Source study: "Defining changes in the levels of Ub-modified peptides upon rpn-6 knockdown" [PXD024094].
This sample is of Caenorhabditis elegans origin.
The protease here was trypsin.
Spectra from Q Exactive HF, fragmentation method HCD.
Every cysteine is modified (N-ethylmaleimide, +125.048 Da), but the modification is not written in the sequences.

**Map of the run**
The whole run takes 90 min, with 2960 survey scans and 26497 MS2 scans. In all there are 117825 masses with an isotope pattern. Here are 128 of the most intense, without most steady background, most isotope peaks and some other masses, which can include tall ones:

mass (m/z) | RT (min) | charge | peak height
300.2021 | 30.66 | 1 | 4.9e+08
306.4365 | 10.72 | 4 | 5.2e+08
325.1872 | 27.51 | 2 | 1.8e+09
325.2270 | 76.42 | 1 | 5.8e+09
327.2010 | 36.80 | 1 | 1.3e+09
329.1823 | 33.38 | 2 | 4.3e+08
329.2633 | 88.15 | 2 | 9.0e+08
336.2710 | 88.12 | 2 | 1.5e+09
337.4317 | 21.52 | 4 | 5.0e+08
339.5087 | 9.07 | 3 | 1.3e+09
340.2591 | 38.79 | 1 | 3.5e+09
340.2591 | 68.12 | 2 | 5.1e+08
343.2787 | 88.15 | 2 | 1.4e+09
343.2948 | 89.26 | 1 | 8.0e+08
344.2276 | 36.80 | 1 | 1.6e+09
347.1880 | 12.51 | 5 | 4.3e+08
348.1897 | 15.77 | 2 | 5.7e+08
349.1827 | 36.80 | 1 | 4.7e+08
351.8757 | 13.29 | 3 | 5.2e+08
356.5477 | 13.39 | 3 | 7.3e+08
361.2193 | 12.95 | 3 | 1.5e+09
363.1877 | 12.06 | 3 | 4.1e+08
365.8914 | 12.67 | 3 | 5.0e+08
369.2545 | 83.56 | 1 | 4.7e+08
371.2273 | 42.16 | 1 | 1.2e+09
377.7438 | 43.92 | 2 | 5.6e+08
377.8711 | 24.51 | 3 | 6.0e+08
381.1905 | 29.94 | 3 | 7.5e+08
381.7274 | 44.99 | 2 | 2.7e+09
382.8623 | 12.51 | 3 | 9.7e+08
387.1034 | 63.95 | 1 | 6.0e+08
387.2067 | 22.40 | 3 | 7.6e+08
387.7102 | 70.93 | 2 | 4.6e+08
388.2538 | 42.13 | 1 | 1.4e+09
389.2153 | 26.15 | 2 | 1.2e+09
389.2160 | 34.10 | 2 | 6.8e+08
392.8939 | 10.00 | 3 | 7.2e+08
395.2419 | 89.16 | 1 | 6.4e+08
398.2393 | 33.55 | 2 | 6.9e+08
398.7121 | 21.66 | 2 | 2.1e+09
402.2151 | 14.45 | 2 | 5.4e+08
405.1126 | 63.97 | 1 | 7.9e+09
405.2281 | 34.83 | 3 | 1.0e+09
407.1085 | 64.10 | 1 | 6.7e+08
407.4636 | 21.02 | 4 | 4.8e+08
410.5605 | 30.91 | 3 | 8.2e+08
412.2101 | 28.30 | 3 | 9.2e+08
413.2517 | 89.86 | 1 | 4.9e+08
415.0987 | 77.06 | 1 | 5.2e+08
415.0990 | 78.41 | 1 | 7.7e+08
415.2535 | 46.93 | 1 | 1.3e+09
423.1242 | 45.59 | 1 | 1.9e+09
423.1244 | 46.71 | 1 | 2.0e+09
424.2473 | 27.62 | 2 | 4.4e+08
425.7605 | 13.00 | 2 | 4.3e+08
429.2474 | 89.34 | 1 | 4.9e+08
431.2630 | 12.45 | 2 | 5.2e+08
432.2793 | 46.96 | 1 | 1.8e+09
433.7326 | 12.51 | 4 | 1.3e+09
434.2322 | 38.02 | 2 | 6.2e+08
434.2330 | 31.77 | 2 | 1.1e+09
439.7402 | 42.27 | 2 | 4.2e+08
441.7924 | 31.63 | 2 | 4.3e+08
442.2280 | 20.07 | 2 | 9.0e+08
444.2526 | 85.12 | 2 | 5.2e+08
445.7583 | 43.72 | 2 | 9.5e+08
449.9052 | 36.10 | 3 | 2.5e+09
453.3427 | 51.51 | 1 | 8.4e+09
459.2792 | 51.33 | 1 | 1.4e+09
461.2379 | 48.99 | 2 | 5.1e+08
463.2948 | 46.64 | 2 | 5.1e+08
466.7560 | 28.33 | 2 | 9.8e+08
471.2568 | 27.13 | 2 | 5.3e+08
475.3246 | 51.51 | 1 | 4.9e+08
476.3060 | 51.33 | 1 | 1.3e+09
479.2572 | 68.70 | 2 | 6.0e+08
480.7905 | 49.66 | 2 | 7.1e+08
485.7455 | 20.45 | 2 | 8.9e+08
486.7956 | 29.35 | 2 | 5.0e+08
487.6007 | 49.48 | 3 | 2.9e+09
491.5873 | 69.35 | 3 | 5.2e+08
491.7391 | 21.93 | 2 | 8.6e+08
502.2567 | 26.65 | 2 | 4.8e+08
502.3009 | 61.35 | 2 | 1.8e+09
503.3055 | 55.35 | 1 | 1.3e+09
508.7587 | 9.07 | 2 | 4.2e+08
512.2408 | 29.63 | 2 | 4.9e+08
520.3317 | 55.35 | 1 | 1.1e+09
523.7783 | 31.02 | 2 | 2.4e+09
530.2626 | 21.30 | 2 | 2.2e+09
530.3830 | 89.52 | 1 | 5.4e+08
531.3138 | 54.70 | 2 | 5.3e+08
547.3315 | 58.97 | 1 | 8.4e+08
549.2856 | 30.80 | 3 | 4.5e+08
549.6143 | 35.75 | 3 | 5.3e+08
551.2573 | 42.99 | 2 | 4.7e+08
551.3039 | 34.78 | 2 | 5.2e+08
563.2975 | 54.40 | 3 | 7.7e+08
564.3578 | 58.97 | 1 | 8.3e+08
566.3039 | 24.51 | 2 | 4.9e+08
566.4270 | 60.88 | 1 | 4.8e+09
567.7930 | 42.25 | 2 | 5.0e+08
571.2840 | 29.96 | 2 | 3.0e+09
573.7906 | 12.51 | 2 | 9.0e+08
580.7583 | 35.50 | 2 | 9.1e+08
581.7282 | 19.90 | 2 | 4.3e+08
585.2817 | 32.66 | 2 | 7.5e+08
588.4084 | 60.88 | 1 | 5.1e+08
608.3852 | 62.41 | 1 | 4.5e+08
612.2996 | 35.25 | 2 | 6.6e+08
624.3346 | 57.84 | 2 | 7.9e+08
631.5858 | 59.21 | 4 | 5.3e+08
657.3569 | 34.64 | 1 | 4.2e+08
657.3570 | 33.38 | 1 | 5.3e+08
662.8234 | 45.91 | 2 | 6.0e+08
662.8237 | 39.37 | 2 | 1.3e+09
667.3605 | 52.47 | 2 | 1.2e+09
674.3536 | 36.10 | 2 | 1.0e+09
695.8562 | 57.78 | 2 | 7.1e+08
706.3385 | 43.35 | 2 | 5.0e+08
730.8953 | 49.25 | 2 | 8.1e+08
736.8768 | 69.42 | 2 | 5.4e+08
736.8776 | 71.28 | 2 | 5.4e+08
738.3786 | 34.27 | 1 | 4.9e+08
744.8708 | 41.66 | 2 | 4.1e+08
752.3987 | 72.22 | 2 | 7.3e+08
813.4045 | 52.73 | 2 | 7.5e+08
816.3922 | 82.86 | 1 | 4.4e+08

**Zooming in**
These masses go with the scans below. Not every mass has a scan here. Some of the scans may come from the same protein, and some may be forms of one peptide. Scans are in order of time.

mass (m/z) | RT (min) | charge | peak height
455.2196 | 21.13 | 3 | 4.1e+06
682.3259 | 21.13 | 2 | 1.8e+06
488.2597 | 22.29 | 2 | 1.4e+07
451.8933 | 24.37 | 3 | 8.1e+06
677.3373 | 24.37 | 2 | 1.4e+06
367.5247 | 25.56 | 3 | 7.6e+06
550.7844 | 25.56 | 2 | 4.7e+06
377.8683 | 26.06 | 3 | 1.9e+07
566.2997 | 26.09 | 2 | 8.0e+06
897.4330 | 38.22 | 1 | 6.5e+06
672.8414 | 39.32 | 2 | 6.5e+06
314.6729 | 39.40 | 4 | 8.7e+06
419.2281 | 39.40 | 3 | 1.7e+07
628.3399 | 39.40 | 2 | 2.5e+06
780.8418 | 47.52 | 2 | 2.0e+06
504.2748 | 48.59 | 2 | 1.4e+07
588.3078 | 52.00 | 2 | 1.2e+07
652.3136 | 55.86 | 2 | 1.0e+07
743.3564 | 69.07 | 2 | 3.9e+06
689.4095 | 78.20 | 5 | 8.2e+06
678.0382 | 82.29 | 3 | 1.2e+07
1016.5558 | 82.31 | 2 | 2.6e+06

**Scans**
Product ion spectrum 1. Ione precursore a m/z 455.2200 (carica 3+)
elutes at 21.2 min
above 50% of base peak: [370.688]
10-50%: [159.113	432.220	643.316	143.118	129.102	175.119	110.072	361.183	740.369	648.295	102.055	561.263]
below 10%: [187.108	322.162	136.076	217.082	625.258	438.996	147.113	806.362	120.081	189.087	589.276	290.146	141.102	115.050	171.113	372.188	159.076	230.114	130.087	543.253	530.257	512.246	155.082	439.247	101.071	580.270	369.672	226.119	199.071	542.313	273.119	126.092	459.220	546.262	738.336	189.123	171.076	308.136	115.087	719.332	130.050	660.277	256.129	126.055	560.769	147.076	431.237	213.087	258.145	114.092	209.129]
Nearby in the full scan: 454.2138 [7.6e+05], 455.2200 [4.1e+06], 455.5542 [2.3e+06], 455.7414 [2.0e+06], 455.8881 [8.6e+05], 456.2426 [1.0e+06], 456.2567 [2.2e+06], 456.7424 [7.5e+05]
Best candidate: SVK(gg)ESASEAADR
Reliability: almost certain
Fragment annotation: a2 159.11, y4 432.22, y1 175.12, y3 361.18, y6 648.30, immonium E 102.06, y5 561.26, b2 187.11, y8 806.36, y10 2+ 589.28, y2 290.15, y5-H2O 543.25, internal K(gg)ESA 530.26, y10-H2O 2+ 580.27, y2-NH3 273.12, internal K(gg)ES 459.22, y7 719.33

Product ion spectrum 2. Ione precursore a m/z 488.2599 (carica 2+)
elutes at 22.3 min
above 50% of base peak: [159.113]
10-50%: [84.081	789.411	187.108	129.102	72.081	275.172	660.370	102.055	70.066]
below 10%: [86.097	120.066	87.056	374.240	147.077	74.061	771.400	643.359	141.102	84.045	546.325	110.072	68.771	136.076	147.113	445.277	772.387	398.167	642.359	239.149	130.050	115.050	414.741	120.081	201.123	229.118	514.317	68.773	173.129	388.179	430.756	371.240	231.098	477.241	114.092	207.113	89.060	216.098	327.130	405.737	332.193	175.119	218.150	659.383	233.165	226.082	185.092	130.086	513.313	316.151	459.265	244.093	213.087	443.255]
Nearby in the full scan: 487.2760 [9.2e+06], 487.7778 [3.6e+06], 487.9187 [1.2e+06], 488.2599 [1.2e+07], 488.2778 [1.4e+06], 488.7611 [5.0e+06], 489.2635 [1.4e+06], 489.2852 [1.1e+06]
Best candidate: SVENTAVGAK
Reliability: almost certain
Fragment annotation: a2 159.11, immonium K-NH3 84.08, y8 789.41, b2 187.11, y1-H2O 129.10, immonium V 72.08, y3 275.17, y7 660.37, immonium E 102.06, immonium N 87.06, y4 374.24, immonium T 74.06, y8-H2O 771.40, immonium E-H2O 84.05, y6 546.33, y1 147.11, y5 445.28, y8-NH3 772.39, y7-H2O 642.36, y2-NH3 201.12, internal VE 229.12, internal NT 216.10, y2 218.15, internal EN-H2O 226.08, y1-NH3 130.09, b3 316.15, internal EN 244.09

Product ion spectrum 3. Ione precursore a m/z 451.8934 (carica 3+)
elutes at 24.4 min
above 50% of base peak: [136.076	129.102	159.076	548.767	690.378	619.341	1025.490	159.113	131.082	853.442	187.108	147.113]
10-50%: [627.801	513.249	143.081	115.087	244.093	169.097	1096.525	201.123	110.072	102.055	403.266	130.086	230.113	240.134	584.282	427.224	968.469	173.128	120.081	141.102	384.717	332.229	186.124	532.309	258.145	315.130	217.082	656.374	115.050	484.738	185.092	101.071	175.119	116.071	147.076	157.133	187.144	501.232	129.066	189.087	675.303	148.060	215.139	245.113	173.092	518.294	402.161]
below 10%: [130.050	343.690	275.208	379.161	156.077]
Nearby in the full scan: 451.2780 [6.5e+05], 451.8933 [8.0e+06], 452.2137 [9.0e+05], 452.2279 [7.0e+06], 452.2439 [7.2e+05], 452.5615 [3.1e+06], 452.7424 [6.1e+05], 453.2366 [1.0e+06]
Best candidate: VSAAGDYASEAGKK
Reliability: almost certain
Fragment annotation: immonium Y 136.08, y1-H2O 129.10, internal SA 159.08, y11 2+ 548.77, y7 690.38, y6 619.34, y10 1025.49, a2 159.11, internal SA-CO 131.08, y8 853.44, b2 187.11, y1 147.11, y13 2+ 627.80, y10 2+ 513.25, internal AA 143.08, internal AA-CO 115.09, internal AGD 244.09, b2-H2O 169.10, y11 1096.53, immonium E 102.06, y4 403.27, y1-NH3 130.09, internal SAA 230.11, b3-H2O 240.13, y12 2+ 584.28, y8 2+ 427.22, y9 968.47, y3 332.23, internal GK 186.12, y5 532.31, b3 258.15, internal AAGD 315.13, internal SE 217.08, y9 2+ 484.74, internal AG-CO 101.07, b6 501.23, internal AG 129.07, internal SE-CO 189.09, y2 275.21

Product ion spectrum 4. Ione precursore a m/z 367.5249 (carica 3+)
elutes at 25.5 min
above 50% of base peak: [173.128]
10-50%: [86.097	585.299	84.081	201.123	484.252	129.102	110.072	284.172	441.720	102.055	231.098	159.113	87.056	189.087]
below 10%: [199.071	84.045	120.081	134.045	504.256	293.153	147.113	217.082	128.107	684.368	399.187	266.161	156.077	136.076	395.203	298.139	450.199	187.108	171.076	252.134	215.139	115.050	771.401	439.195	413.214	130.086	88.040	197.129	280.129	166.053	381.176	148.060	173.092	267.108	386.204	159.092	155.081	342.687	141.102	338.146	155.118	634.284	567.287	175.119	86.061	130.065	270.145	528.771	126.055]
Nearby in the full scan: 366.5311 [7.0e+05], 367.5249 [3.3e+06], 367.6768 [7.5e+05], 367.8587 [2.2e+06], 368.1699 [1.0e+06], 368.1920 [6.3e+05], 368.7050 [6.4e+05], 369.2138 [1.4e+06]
Best candidate: SIESVTAEHK
Reliability: almost certain
Fragment annotation: a2 173.13, immonium L/I 86.10, y5 585.30, immonium K-NH3 84.08, b2 201.12, y4 484.25, y1-H2O 129.10, immonium H 110.07, y2 284.17, y8-H2O 2+ 441.72, immonium E 102.06, internal SV-CO 159.11, internal ES-CO 189.09, internal ES-H2O 199.07, immonium E-H2O 84.05, y5 2+ 293.15, y1 147.11, internal ES 217.08, y6 684.37, b4-H2O 399.19, y2-H2O 266.16, y3-H2O 395.20, internal SV 187.11, y7 771.40, internal TAEH 439.20, y3 413.21, y1-NH3 130.09, internal TA 173.09, internal EH 267.11, y7 2+ 386.20, internal TA-H2O 155.08, y6 2+ 342.69, internal AEH 338.15, y5-H2O 567.29

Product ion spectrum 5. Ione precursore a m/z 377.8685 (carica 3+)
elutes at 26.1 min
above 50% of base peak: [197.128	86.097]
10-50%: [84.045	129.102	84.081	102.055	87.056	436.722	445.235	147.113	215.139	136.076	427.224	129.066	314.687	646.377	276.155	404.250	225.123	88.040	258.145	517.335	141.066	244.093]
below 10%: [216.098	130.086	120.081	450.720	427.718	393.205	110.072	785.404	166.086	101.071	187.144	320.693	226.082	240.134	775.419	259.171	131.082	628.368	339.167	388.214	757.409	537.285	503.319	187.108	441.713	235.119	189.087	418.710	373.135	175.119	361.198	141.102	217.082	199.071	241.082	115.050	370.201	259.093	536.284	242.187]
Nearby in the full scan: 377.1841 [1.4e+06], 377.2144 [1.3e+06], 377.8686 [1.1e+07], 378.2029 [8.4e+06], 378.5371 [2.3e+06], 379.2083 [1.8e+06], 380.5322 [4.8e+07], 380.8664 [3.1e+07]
Best candidate: ELNEEIKEK
Reliability: almost certain
Fragment annotation: immonium L/I 86.10, immonium E-H2O 84.05, y1-H2O 129.10, immonium K-NH3 84.08, a1 102.06, immonium N 87.06, y7-NH3 2+ 436.72, y7 2+ 445.24, y1 147.11, a2 215.14, y5-H2O 2+ 314.69, y5 646.38, y2 276.16, y3 404.25, b2-H2O 225.12, y2-H2O 258.15, y4 517.34, internal NE 244.09, internal NE-CO 216.10, y1-NH3 130.09, internal NE-H2O 226.08, y6 775.42, y4 2+ 259.17, y5-H2O 628.37, b3-H2O 339.17, y6 2+ 388.21, y6-H2O 757.41, internal NEE 373.14, internal EE-H2O 241.08, internal EE 259.09, internal IK 242.19

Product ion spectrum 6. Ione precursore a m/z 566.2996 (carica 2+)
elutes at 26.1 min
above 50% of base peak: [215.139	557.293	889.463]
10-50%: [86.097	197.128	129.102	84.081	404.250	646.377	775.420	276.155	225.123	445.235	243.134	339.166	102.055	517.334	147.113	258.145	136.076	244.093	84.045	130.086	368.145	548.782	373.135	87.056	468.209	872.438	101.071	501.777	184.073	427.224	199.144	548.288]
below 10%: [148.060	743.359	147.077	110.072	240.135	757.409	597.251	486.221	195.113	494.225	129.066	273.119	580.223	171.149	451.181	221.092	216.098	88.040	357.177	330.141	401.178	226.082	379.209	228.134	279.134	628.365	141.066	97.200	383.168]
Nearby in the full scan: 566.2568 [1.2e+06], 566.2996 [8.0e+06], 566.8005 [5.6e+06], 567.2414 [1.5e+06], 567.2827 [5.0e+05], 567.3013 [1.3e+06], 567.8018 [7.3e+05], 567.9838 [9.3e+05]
Same neutral mass as scan 5, at another charge and at about the same time. The peaks in common include scan 5's y1, y2, y3, y4, y5, y6 and y7 2+.
Best candidate: ELNEEIKEK
Reliability: almost certain
Fragment annotation: a2 215.14, prec-H2O 2+ 557.29, y7 889.46, immonium L/I 86.10, y1-H2O 129.10, immonium K-NH3 84.08, y3 404.25, y5 646.38, y6 775.42, y2 276.16, b2-H2O 225.12, y7 2+ 445.24, b2 243.13, b3-H2O 339.17, a1 102.06, y4 517.33, y1 147.11, y2-H2O 258.15, internal NE 244.09, immonium E-H2O 84.05, y1-NH3 130.09, internal NEE 373.14, immonium N 87.06, b4-H2O 468.21, y7-NH3 872.44, y8 2+ 501.78, y6-H2O 757.41, b5-H2O 597.25, b4 486.22, internal NE-CO 216.10, b3 357.18, internal NE-H2O 226.08, y6-H2O 2+ 379.21, internal LN 228.13, y5-H2O 628.37

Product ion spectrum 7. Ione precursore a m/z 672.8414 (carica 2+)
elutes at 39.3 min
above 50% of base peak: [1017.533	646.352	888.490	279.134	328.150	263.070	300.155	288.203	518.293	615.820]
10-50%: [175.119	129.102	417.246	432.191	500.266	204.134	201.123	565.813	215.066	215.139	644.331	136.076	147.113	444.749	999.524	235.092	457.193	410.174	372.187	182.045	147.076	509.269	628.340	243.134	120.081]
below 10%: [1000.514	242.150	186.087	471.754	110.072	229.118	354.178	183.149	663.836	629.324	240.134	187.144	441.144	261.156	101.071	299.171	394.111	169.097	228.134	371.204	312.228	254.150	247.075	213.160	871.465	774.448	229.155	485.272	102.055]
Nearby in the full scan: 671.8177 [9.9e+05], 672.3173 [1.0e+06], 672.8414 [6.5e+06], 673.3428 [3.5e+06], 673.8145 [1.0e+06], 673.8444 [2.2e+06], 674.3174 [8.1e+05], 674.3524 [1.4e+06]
Best candidate: (ac)-GDIEK(gg)QTEIR
Reliability: almost certain
Fragment annotation: y7 1017.53, y5 646.35, y6 888.49, b3 328.15, a3 300.16, y2 288.20, y4 518.29, y1 175.12, y3 417.25, y7-H2O 2+ 500.27, internal DI-CO 201.12, y8 2+ 565.81, b2 215.07, internal IE-CO 215.14, y6 2+ 444.75, y7-H2O 999.52, b4 457.19, internal EK(gg) 372.19, y7 2+ 509.27, y5-H2O 628.34, internal IE 243.13, y7-NH3 1000.51, internal DI 229.12, internal EK(gg)-H2O 354.18, prec-H2O 2+ 663.84, y5-NH3 629.32, immonium Q 101.07, internal K(gg)Q 371.20, y6-NH3 871.47, internal IEK(gg) 485.27, immonium E 102.06

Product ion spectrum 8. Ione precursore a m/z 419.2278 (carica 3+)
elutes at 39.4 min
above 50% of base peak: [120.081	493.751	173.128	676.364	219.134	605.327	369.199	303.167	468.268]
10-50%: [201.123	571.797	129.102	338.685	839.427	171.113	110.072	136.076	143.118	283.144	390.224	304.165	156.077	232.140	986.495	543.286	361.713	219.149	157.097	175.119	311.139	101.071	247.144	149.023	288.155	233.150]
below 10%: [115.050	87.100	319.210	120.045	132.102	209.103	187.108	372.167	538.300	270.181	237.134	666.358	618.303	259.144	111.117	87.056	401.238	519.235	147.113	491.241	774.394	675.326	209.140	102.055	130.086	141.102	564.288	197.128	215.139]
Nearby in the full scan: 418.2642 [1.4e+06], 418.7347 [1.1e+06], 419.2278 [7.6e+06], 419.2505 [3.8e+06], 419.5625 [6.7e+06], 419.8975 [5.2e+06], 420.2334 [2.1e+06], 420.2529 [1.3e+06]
Best candidate: LGVFYAHVHGR
Reliability: almost certain
Fragment annotation: immonium F 120.08, y8 2+ 493.75, y6 676.36, y5 605.33, y3 369.20, y5 2+ 303.17, y4 468.27, y10 2+ 571.80, internal GV-CO 129.10, y6 2+ 338.69, y7 839.43, b2 171.11, immonium H 110.07, immonium Y 136.08, a2 143.12, internal FY-CO 283.14, internal GVF 304.17, y2 232.14, y8 986.50, y9 2+ 543.29, internal VF-CO 219.15, internal GV 157.10, y1 175.12, internal FY 311.14, internal VF 247.14, internal AH 209.10, internal YAH 372.17, b3 270.18, internal HV 237.13, internal FYAH 519.24, internal HV-CO 209.14

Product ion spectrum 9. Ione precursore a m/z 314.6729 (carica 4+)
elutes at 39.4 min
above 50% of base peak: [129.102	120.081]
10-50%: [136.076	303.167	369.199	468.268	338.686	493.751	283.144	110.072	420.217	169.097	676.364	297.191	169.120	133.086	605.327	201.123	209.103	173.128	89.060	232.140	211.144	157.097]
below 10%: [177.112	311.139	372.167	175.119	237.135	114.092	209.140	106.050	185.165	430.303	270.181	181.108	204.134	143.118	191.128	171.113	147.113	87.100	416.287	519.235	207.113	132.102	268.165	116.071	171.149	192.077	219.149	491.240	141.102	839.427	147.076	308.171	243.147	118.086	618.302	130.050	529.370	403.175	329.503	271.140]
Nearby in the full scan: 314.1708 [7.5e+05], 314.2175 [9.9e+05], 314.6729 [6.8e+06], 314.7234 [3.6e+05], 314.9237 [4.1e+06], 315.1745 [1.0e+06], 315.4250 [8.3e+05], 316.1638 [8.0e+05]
Same neutral mass as scan 8, in a different charge state and at about the same time. Recurring here: scan 8's y3, y4, y5, y5 2+, y6, y6 2+, y7 and y8 2+.
Best candidate: LGVFYAHVHGR
Reliability: almost certain
Fragment annotation: internal GV-CO 129.10, immonium F 120.08, immonium Y 136.08, y5 2+ 303.17, y3 369.20, y4 468.27, y6 2+ 338.69, y8 2+ 493.75, internal FY-CO 283.14, immonium H 110.07, y7 2+ 420.22, y6 676.36, y5 605.33, internal AH 209.10, y2 232.14, internal GV 157.10, internal FY 311.14, internal YAH 372.17, y1 175.12, internal HV 237.14, internal HV-CO 209.14, b3 270.18, internal AH-CO 181.11, a2 143.12, b2 171.11, internal FYAH 519.24, y7 839.43, internal AHV 308.17, y8 3+ 329.50

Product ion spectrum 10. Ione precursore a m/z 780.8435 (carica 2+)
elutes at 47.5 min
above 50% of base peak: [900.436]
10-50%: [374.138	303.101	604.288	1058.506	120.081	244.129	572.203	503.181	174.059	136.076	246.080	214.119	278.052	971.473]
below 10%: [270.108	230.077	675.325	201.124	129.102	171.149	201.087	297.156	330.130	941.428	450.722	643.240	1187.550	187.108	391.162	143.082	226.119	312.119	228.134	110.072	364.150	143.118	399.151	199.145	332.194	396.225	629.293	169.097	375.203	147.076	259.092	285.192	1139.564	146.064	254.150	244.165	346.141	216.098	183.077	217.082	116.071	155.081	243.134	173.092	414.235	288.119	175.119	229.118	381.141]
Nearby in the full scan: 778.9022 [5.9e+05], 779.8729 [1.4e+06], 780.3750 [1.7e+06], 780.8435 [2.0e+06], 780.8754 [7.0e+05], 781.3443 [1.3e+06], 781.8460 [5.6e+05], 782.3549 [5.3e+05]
Best candidate: (ac)-MEAESAPQAPMSGGR
Reliability: almost certain
Fragment annotation: y9 900.44, b3 374.14, b2 303.10, y6 604.29, y11 1058.51, b5-H2O 572.20, b4 503.18, b1 174.06, y10 971.47, internal AES-H2O 270.11, y7 675.33, internal EA 201.09, internal APQ 297.16, internal EAE 330.13, y9 2+ 450.72, b6-H2O 643.24, y12 1187.55, internal PQ 226.12, internal EAE-H2O 312.12, internal AP 169.10, a1 146.06, a3 346.14, internal EA-H2O 183.08, internal ES 217.08, internal EA-CO 173.09, internal AES 288.12, y1 175.12

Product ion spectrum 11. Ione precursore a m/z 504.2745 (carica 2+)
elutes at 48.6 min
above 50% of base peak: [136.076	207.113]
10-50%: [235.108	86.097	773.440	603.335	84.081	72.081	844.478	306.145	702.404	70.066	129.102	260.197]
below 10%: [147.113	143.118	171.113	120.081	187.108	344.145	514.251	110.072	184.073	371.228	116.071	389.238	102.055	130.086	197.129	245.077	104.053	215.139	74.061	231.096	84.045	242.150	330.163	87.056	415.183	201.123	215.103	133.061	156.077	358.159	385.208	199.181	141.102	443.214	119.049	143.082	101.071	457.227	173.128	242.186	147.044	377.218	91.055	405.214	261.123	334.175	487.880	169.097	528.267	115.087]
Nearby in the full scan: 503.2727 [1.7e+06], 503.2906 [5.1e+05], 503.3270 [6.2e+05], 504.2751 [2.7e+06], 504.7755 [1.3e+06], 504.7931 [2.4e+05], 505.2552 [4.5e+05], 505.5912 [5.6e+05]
Best candidate: YAAVVDELK
Reliability: almost certain
Fragment annotation: immonium Y 136.08, a2 207.11, b2 235.11, immonium L/I 86.10, y7 773.44, y5 603.34, immonium K-NH3 84.08, immonium V 72.08, y8 844.48, b3 306.15, y6 702.40, y1-H2O 129.10, y2 260.20, y1 147.11, internal AV-CO 143.12, internal AV 171.11, internal VD-CO 187.11, internal VDE 344.15, y3-H2O 371.23, y3 389.24, immonium E 102.06, y1-NH3 130.09, internal DE 245.08, immonium E-H2O 84.05, internal AAV 242.15, internal VD 215.10, internal DEL 358.16, internal AVVD 385.21, internal VVDE 443.21, internal AA 143.08, internal VDEL 457.23, y2-H2O 242.19, a4 377.22, b4 405.21, internal AA-CO 115.09

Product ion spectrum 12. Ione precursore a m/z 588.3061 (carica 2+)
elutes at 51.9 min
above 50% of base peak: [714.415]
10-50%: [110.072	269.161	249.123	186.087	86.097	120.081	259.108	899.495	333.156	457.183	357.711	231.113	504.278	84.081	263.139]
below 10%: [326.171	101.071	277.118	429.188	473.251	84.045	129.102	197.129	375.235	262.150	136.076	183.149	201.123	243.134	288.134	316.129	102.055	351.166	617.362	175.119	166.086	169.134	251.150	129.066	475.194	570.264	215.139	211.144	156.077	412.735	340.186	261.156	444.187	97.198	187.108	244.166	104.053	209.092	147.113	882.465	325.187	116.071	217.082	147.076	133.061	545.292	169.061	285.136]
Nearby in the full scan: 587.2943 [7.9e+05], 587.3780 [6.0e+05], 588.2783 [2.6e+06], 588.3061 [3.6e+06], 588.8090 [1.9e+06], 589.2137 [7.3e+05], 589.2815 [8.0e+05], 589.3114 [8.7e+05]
Best candidate: EFGQPIEISR
Reliability: almost certain
Fragment annotation: y6 714.42, a2 249.12, internal GQ 186.09, immonium L/I 86.10, immonium F 120.08, b2-H2O 259.11, y8 899.50, internal FGQ 333.16, y6 2+ 357.71, y4 504.28, immonium Q 101.07, b2 277.12, immonium E-H2O 84.05, y3 375.24, y2 262.15, internal PI-CO 183.15, internal IS 201.12, internal IE 243.13, b3-H2O 316.13, a1 102.06, y5 617.36, y1 175.12, internal IE-CO 215.14, internal PI 211.14, y7-H2O 2+ 412.74, internal PIE 340.19, b4-H2O 444.19, y8-NH3 882.47

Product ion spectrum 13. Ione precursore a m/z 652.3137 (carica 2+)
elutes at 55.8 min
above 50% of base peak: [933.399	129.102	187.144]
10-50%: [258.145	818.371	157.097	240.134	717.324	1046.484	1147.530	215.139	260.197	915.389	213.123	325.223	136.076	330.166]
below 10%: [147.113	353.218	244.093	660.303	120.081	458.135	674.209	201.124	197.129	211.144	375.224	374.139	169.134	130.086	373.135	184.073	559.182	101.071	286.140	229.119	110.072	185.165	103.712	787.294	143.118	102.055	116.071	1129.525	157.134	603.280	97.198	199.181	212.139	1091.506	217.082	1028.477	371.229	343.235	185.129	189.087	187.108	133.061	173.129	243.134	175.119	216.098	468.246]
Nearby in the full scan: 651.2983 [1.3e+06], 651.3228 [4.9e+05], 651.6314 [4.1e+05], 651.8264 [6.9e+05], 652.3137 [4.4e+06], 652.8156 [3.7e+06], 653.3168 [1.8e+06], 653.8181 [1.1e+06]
Best candidate: GVTIDTGGCDLK
Reliability: almost certain
Fragment annotation: y8 933.40, a2 129.10, internal TI-CO 187.14, b3 258.15, y7 818.37, b2 157.10, b3-H2O 240.13, y6 717.32, y9 1046.48, y10 1147.53, internal TI 215.14, y2 260.20, y8-H2O 915.39, internal TID 330.17, y1 147.11, b4-H2O 353.22, y5 660.30, internal GGCD 458.14, internal VT 201.12, internal TI-H2O 197.13, y3 375.22, y1-NH3 130.09, internal ID 229.12, y10-H2O 1129.53, y4 603.28, internal DT 217.08, y9-H2O 1028.48, b4 371.23, a4 343.24, internal DT-CO 189.09, internal VT-CO 173.13, internal TGG 216.10, b5-H2O 468.25

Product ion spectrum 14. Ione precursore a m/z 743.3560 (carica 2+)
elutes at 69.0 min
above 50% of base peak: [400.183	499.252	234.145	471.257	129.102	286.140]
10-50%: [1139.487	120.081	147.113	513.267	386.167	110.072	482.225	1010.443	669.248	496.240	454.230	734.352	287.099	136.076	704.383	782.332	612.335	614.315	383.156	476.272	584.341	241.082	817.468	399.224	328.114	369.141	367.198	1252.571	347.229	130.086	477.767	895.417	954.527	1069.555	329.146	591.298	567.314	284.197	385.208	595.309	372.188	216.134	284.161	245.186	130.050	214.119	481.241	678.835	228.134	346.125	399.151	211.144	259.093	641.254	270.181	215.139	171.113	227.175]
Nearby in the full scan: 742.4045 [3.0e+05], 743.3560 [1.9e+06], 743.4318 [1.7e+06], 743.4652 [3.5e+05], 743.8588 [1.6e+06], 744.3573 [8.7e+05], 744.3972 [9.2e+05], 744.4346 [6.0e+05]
Best candidate: (ac)-SESADHLLDELSK
Reliability: almost certain
Fragment annotation: y2 234.15, y1-H2O 129.10, b10 1139.49, y1 147.11, immonium H 110.07, b9 1010.44, b6 669.25, prec-H2O 2+ 734.35, y6 704.38, b7 782.33, y11 2+ 614.32, y4 476.27, b2-H2O 241.08, y7 817.47, b3-H2O 328.11, b11 1252.57, y3 347.23, y1-NH3 130.09, y8 2+ 477.77, b8 895.42, y8 954.53, y9 1069.56, y5 591.30, y2-H2O 216.13, b1 130.05, y12 2+ 678.84, b3 346.13, b4-H2O 399.15, b2 259.09, a6 641.25, internal LL 227.18

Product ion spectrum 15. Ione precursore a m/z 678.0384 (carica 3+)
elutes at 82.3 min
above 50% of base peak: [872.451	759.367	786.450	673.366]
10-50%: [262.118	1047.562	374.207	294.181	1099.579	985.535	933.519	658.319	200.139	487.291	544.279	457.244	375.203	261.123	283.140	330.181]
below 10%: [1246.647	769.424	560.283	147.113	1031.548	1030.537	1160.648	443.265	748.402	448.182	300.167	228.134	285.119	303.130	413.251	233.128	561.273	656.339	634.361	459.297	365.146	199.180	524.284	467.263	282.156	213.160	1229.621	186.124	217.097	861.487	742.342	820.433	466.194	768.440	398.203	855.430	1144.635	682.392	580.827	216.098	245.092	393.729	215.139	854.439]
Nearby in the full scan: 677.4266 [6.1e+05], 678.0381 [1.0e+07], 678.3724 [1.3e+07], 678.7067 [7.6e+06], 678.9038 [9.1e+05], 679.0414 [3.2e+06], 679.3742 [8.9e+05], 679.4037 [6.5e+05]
Best candidate: NGKPYLIFNIITNSYFK
Reliability: almost certain
Fragment annotation: y7 872.45, y6 759.37, b7 786.45, b6 673.37, internal FN 262.12, b9 1047.56, internal PYL 374.21, y2 294.18, y9 1099.58, y8 985.54, b8 933.52, y5 658.32, internal NI-CO 200.14, internal PYLI 487.29, y4 544.28, y3 457.24, internal IFN 375.20, internal PY 261.12, b3-NH3 283.14, y10 1246.65, b7-NH3 769.42, b5 560.28, y1 147.11, b9-NH3 isotope 1031.55, b9-NH3 1030.54, b10 1160.65, internal PYLIFN 748.40, b3 300.17, internal NI 228.13, internal TNS-H2O 285.12, internal TNS 303.13, internal PY-CO 233.13, b6-NH3 656.34, internal PYLIF 634.36, internal NSY 365.15, b9 2+ 524.28, b8 2+ 467.26, b3-H2O 282.16, y10-NH3 1229.62, internal GK 186.12, y6-NH3 742.34, internal TNSY 466.19, b7-H2O 768.44, y7-NH3 855.43, b10 2+ 580.83, internal TN 216.10, b7 2+ 393.73, internal IT 215.14, y7-H2O 854.44

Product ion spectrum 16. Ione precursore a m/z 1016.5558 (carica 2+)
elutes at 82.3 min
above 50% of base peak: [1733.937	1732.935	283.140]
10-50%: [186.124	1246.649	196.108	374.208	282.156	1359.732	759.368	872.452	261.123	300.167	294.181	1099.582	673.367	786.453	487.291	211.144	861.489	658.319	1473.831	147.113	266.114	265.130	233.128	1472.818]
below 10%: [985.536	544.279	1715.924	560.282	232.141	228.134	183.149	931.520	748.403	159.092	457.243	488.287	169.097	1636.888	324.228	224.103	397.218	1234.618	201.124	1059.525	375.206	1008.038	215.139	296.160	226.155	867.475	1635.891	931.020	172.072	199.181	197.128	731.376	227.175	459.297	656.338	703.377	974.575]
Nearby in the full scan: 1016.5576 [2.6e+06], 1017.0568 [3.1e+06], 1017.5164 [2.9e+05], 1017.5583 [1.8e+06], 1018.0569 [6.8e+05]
Same neutral mass as scan 15, at another charge and at about the same time. The peaks in common include scan 15's y3, y4, y5, y6, y7, y8, y9 and y10.
Best candidate: NGKPYLIFNIITNSYFK
Reliability: highly likely
Fragment annotation: y14 isotope 1733.94, y14 1732.94, b3-NH3 283.14, internal GK 186.12, y10 1246.65, internal PYL 374.21, b3-H2O 282.16, y11 1359.73, y6 759.37, y7 872.45, internal PY 261.12, b3 300.17, y2 294.18, y9 1099.58, b6 673.37, b7 786.45, internal PYLI 487.29, y5 658.32, y12 isotope 1473.83, y1 147.11, internal PY-CO 233.13, y12 1472.82, y8 985.54, y4 544.28, b5 560.28, internal NI 228.13, y15 2+ isotope 931.52, internal PYLIFN 748.40, y3 457.24, internal LIFN 488.29, y13 isotope 1636.89, b4 397.22, internal IFN 375.21, prec-NH3 2+ 1008.04, internal IT 215.14, internal KP 226.16, y13 1635.89, y15 2+ 931.02, b2 172.07, internal LI-CO 199.18, internal IT-H2O 197.13, internal LI 227.18, b6-NH3 656.34

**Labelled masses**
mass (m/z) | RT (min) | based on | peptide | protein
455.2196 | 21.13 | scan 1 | SVK(gg)ESASEAADR | lea-1
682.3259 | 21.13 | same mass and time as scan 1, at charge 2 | SVK(gg)ESASEAADR | lea-1
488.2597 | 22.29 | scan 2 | SVENTAVGAK | lea-1
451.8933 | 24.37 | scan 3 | VSAAGDYASEAGKK | lea-1
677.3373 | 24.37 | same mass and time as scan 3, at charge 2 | VSAAGDYASEAGKK | lea-1
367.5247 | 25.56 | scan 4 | SIESVTAEHK | ccg-1
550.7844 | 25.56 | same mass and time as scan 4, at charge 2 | SIESVTAEHK | ccg-1
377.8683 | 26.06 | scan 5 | ELNEEIKEK | ccg-1
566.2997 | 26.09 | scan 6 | ELNEEIKEK | ccg-1
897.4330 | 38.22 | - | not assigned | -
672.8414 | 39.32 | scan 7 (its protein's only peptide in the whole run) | (ac)-GDIEK(gg)QTEIR | rpl-11.2 (rests on one peptide)
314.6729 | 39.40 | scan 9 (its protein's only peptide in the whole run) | LGVFYAHVHGR | C41G11.1 (rests on one peptide)
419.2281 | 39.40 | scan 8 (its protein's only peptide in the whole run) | LGVFYAHVHGR | C41G11.1 (rests on one peptide)
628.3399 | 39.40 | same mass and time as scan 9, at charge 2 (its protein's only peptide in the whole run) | LGVFYAHVHGR | C41G11.1 (rests on one peptide)
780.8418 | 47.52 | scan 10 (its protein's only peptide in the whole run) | (ac)-MEAESAPQAPMSGGR | ifb-1 (rests on one peptide)
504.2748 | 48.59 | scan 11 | YAAVVDELK | ccg-1
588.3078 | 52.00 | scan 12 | EFGQPIEISR | lap-2
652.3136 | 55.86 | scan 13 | GVTIDTGGCDLK | lap-2
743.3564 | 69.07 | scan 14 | (ac)-SESADHLLDELSK | lea-1
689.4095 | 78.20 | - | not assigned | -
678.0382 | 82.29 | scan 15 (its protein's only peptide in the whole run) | NGKPYLIFNIITNSYFK | mtss-1 (rests on one peptide)
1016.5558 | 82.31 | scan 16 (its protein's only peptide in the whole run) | NGKPYLIFNIITNSYFK | mtss-1 (rests on one peptide)

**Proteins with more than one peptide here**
- Scans 1, 2, 3 and 14: 4 peptides of Plant Late Embryo Abundant (LEA) related (lea-1, H2FLL1). These scans cover residues 18-30, 105-114, 143-156 and 215-226 of its 1397 residues.
- Scans 4, 5, 6 and 11: 3 peptides of Conserved Cysteine/Glycine domain protein (ccg-1, Q9NA39). These scans cover residues 127-136, 138-146 and 232-240 of its 294 residues.
- Scans 12 and 13: 2 peptides of Putative aminopeptidase W07G4.4 (lap-2, Q27245). These scans cover residues 272-283 and 421-430 of its 522 residues.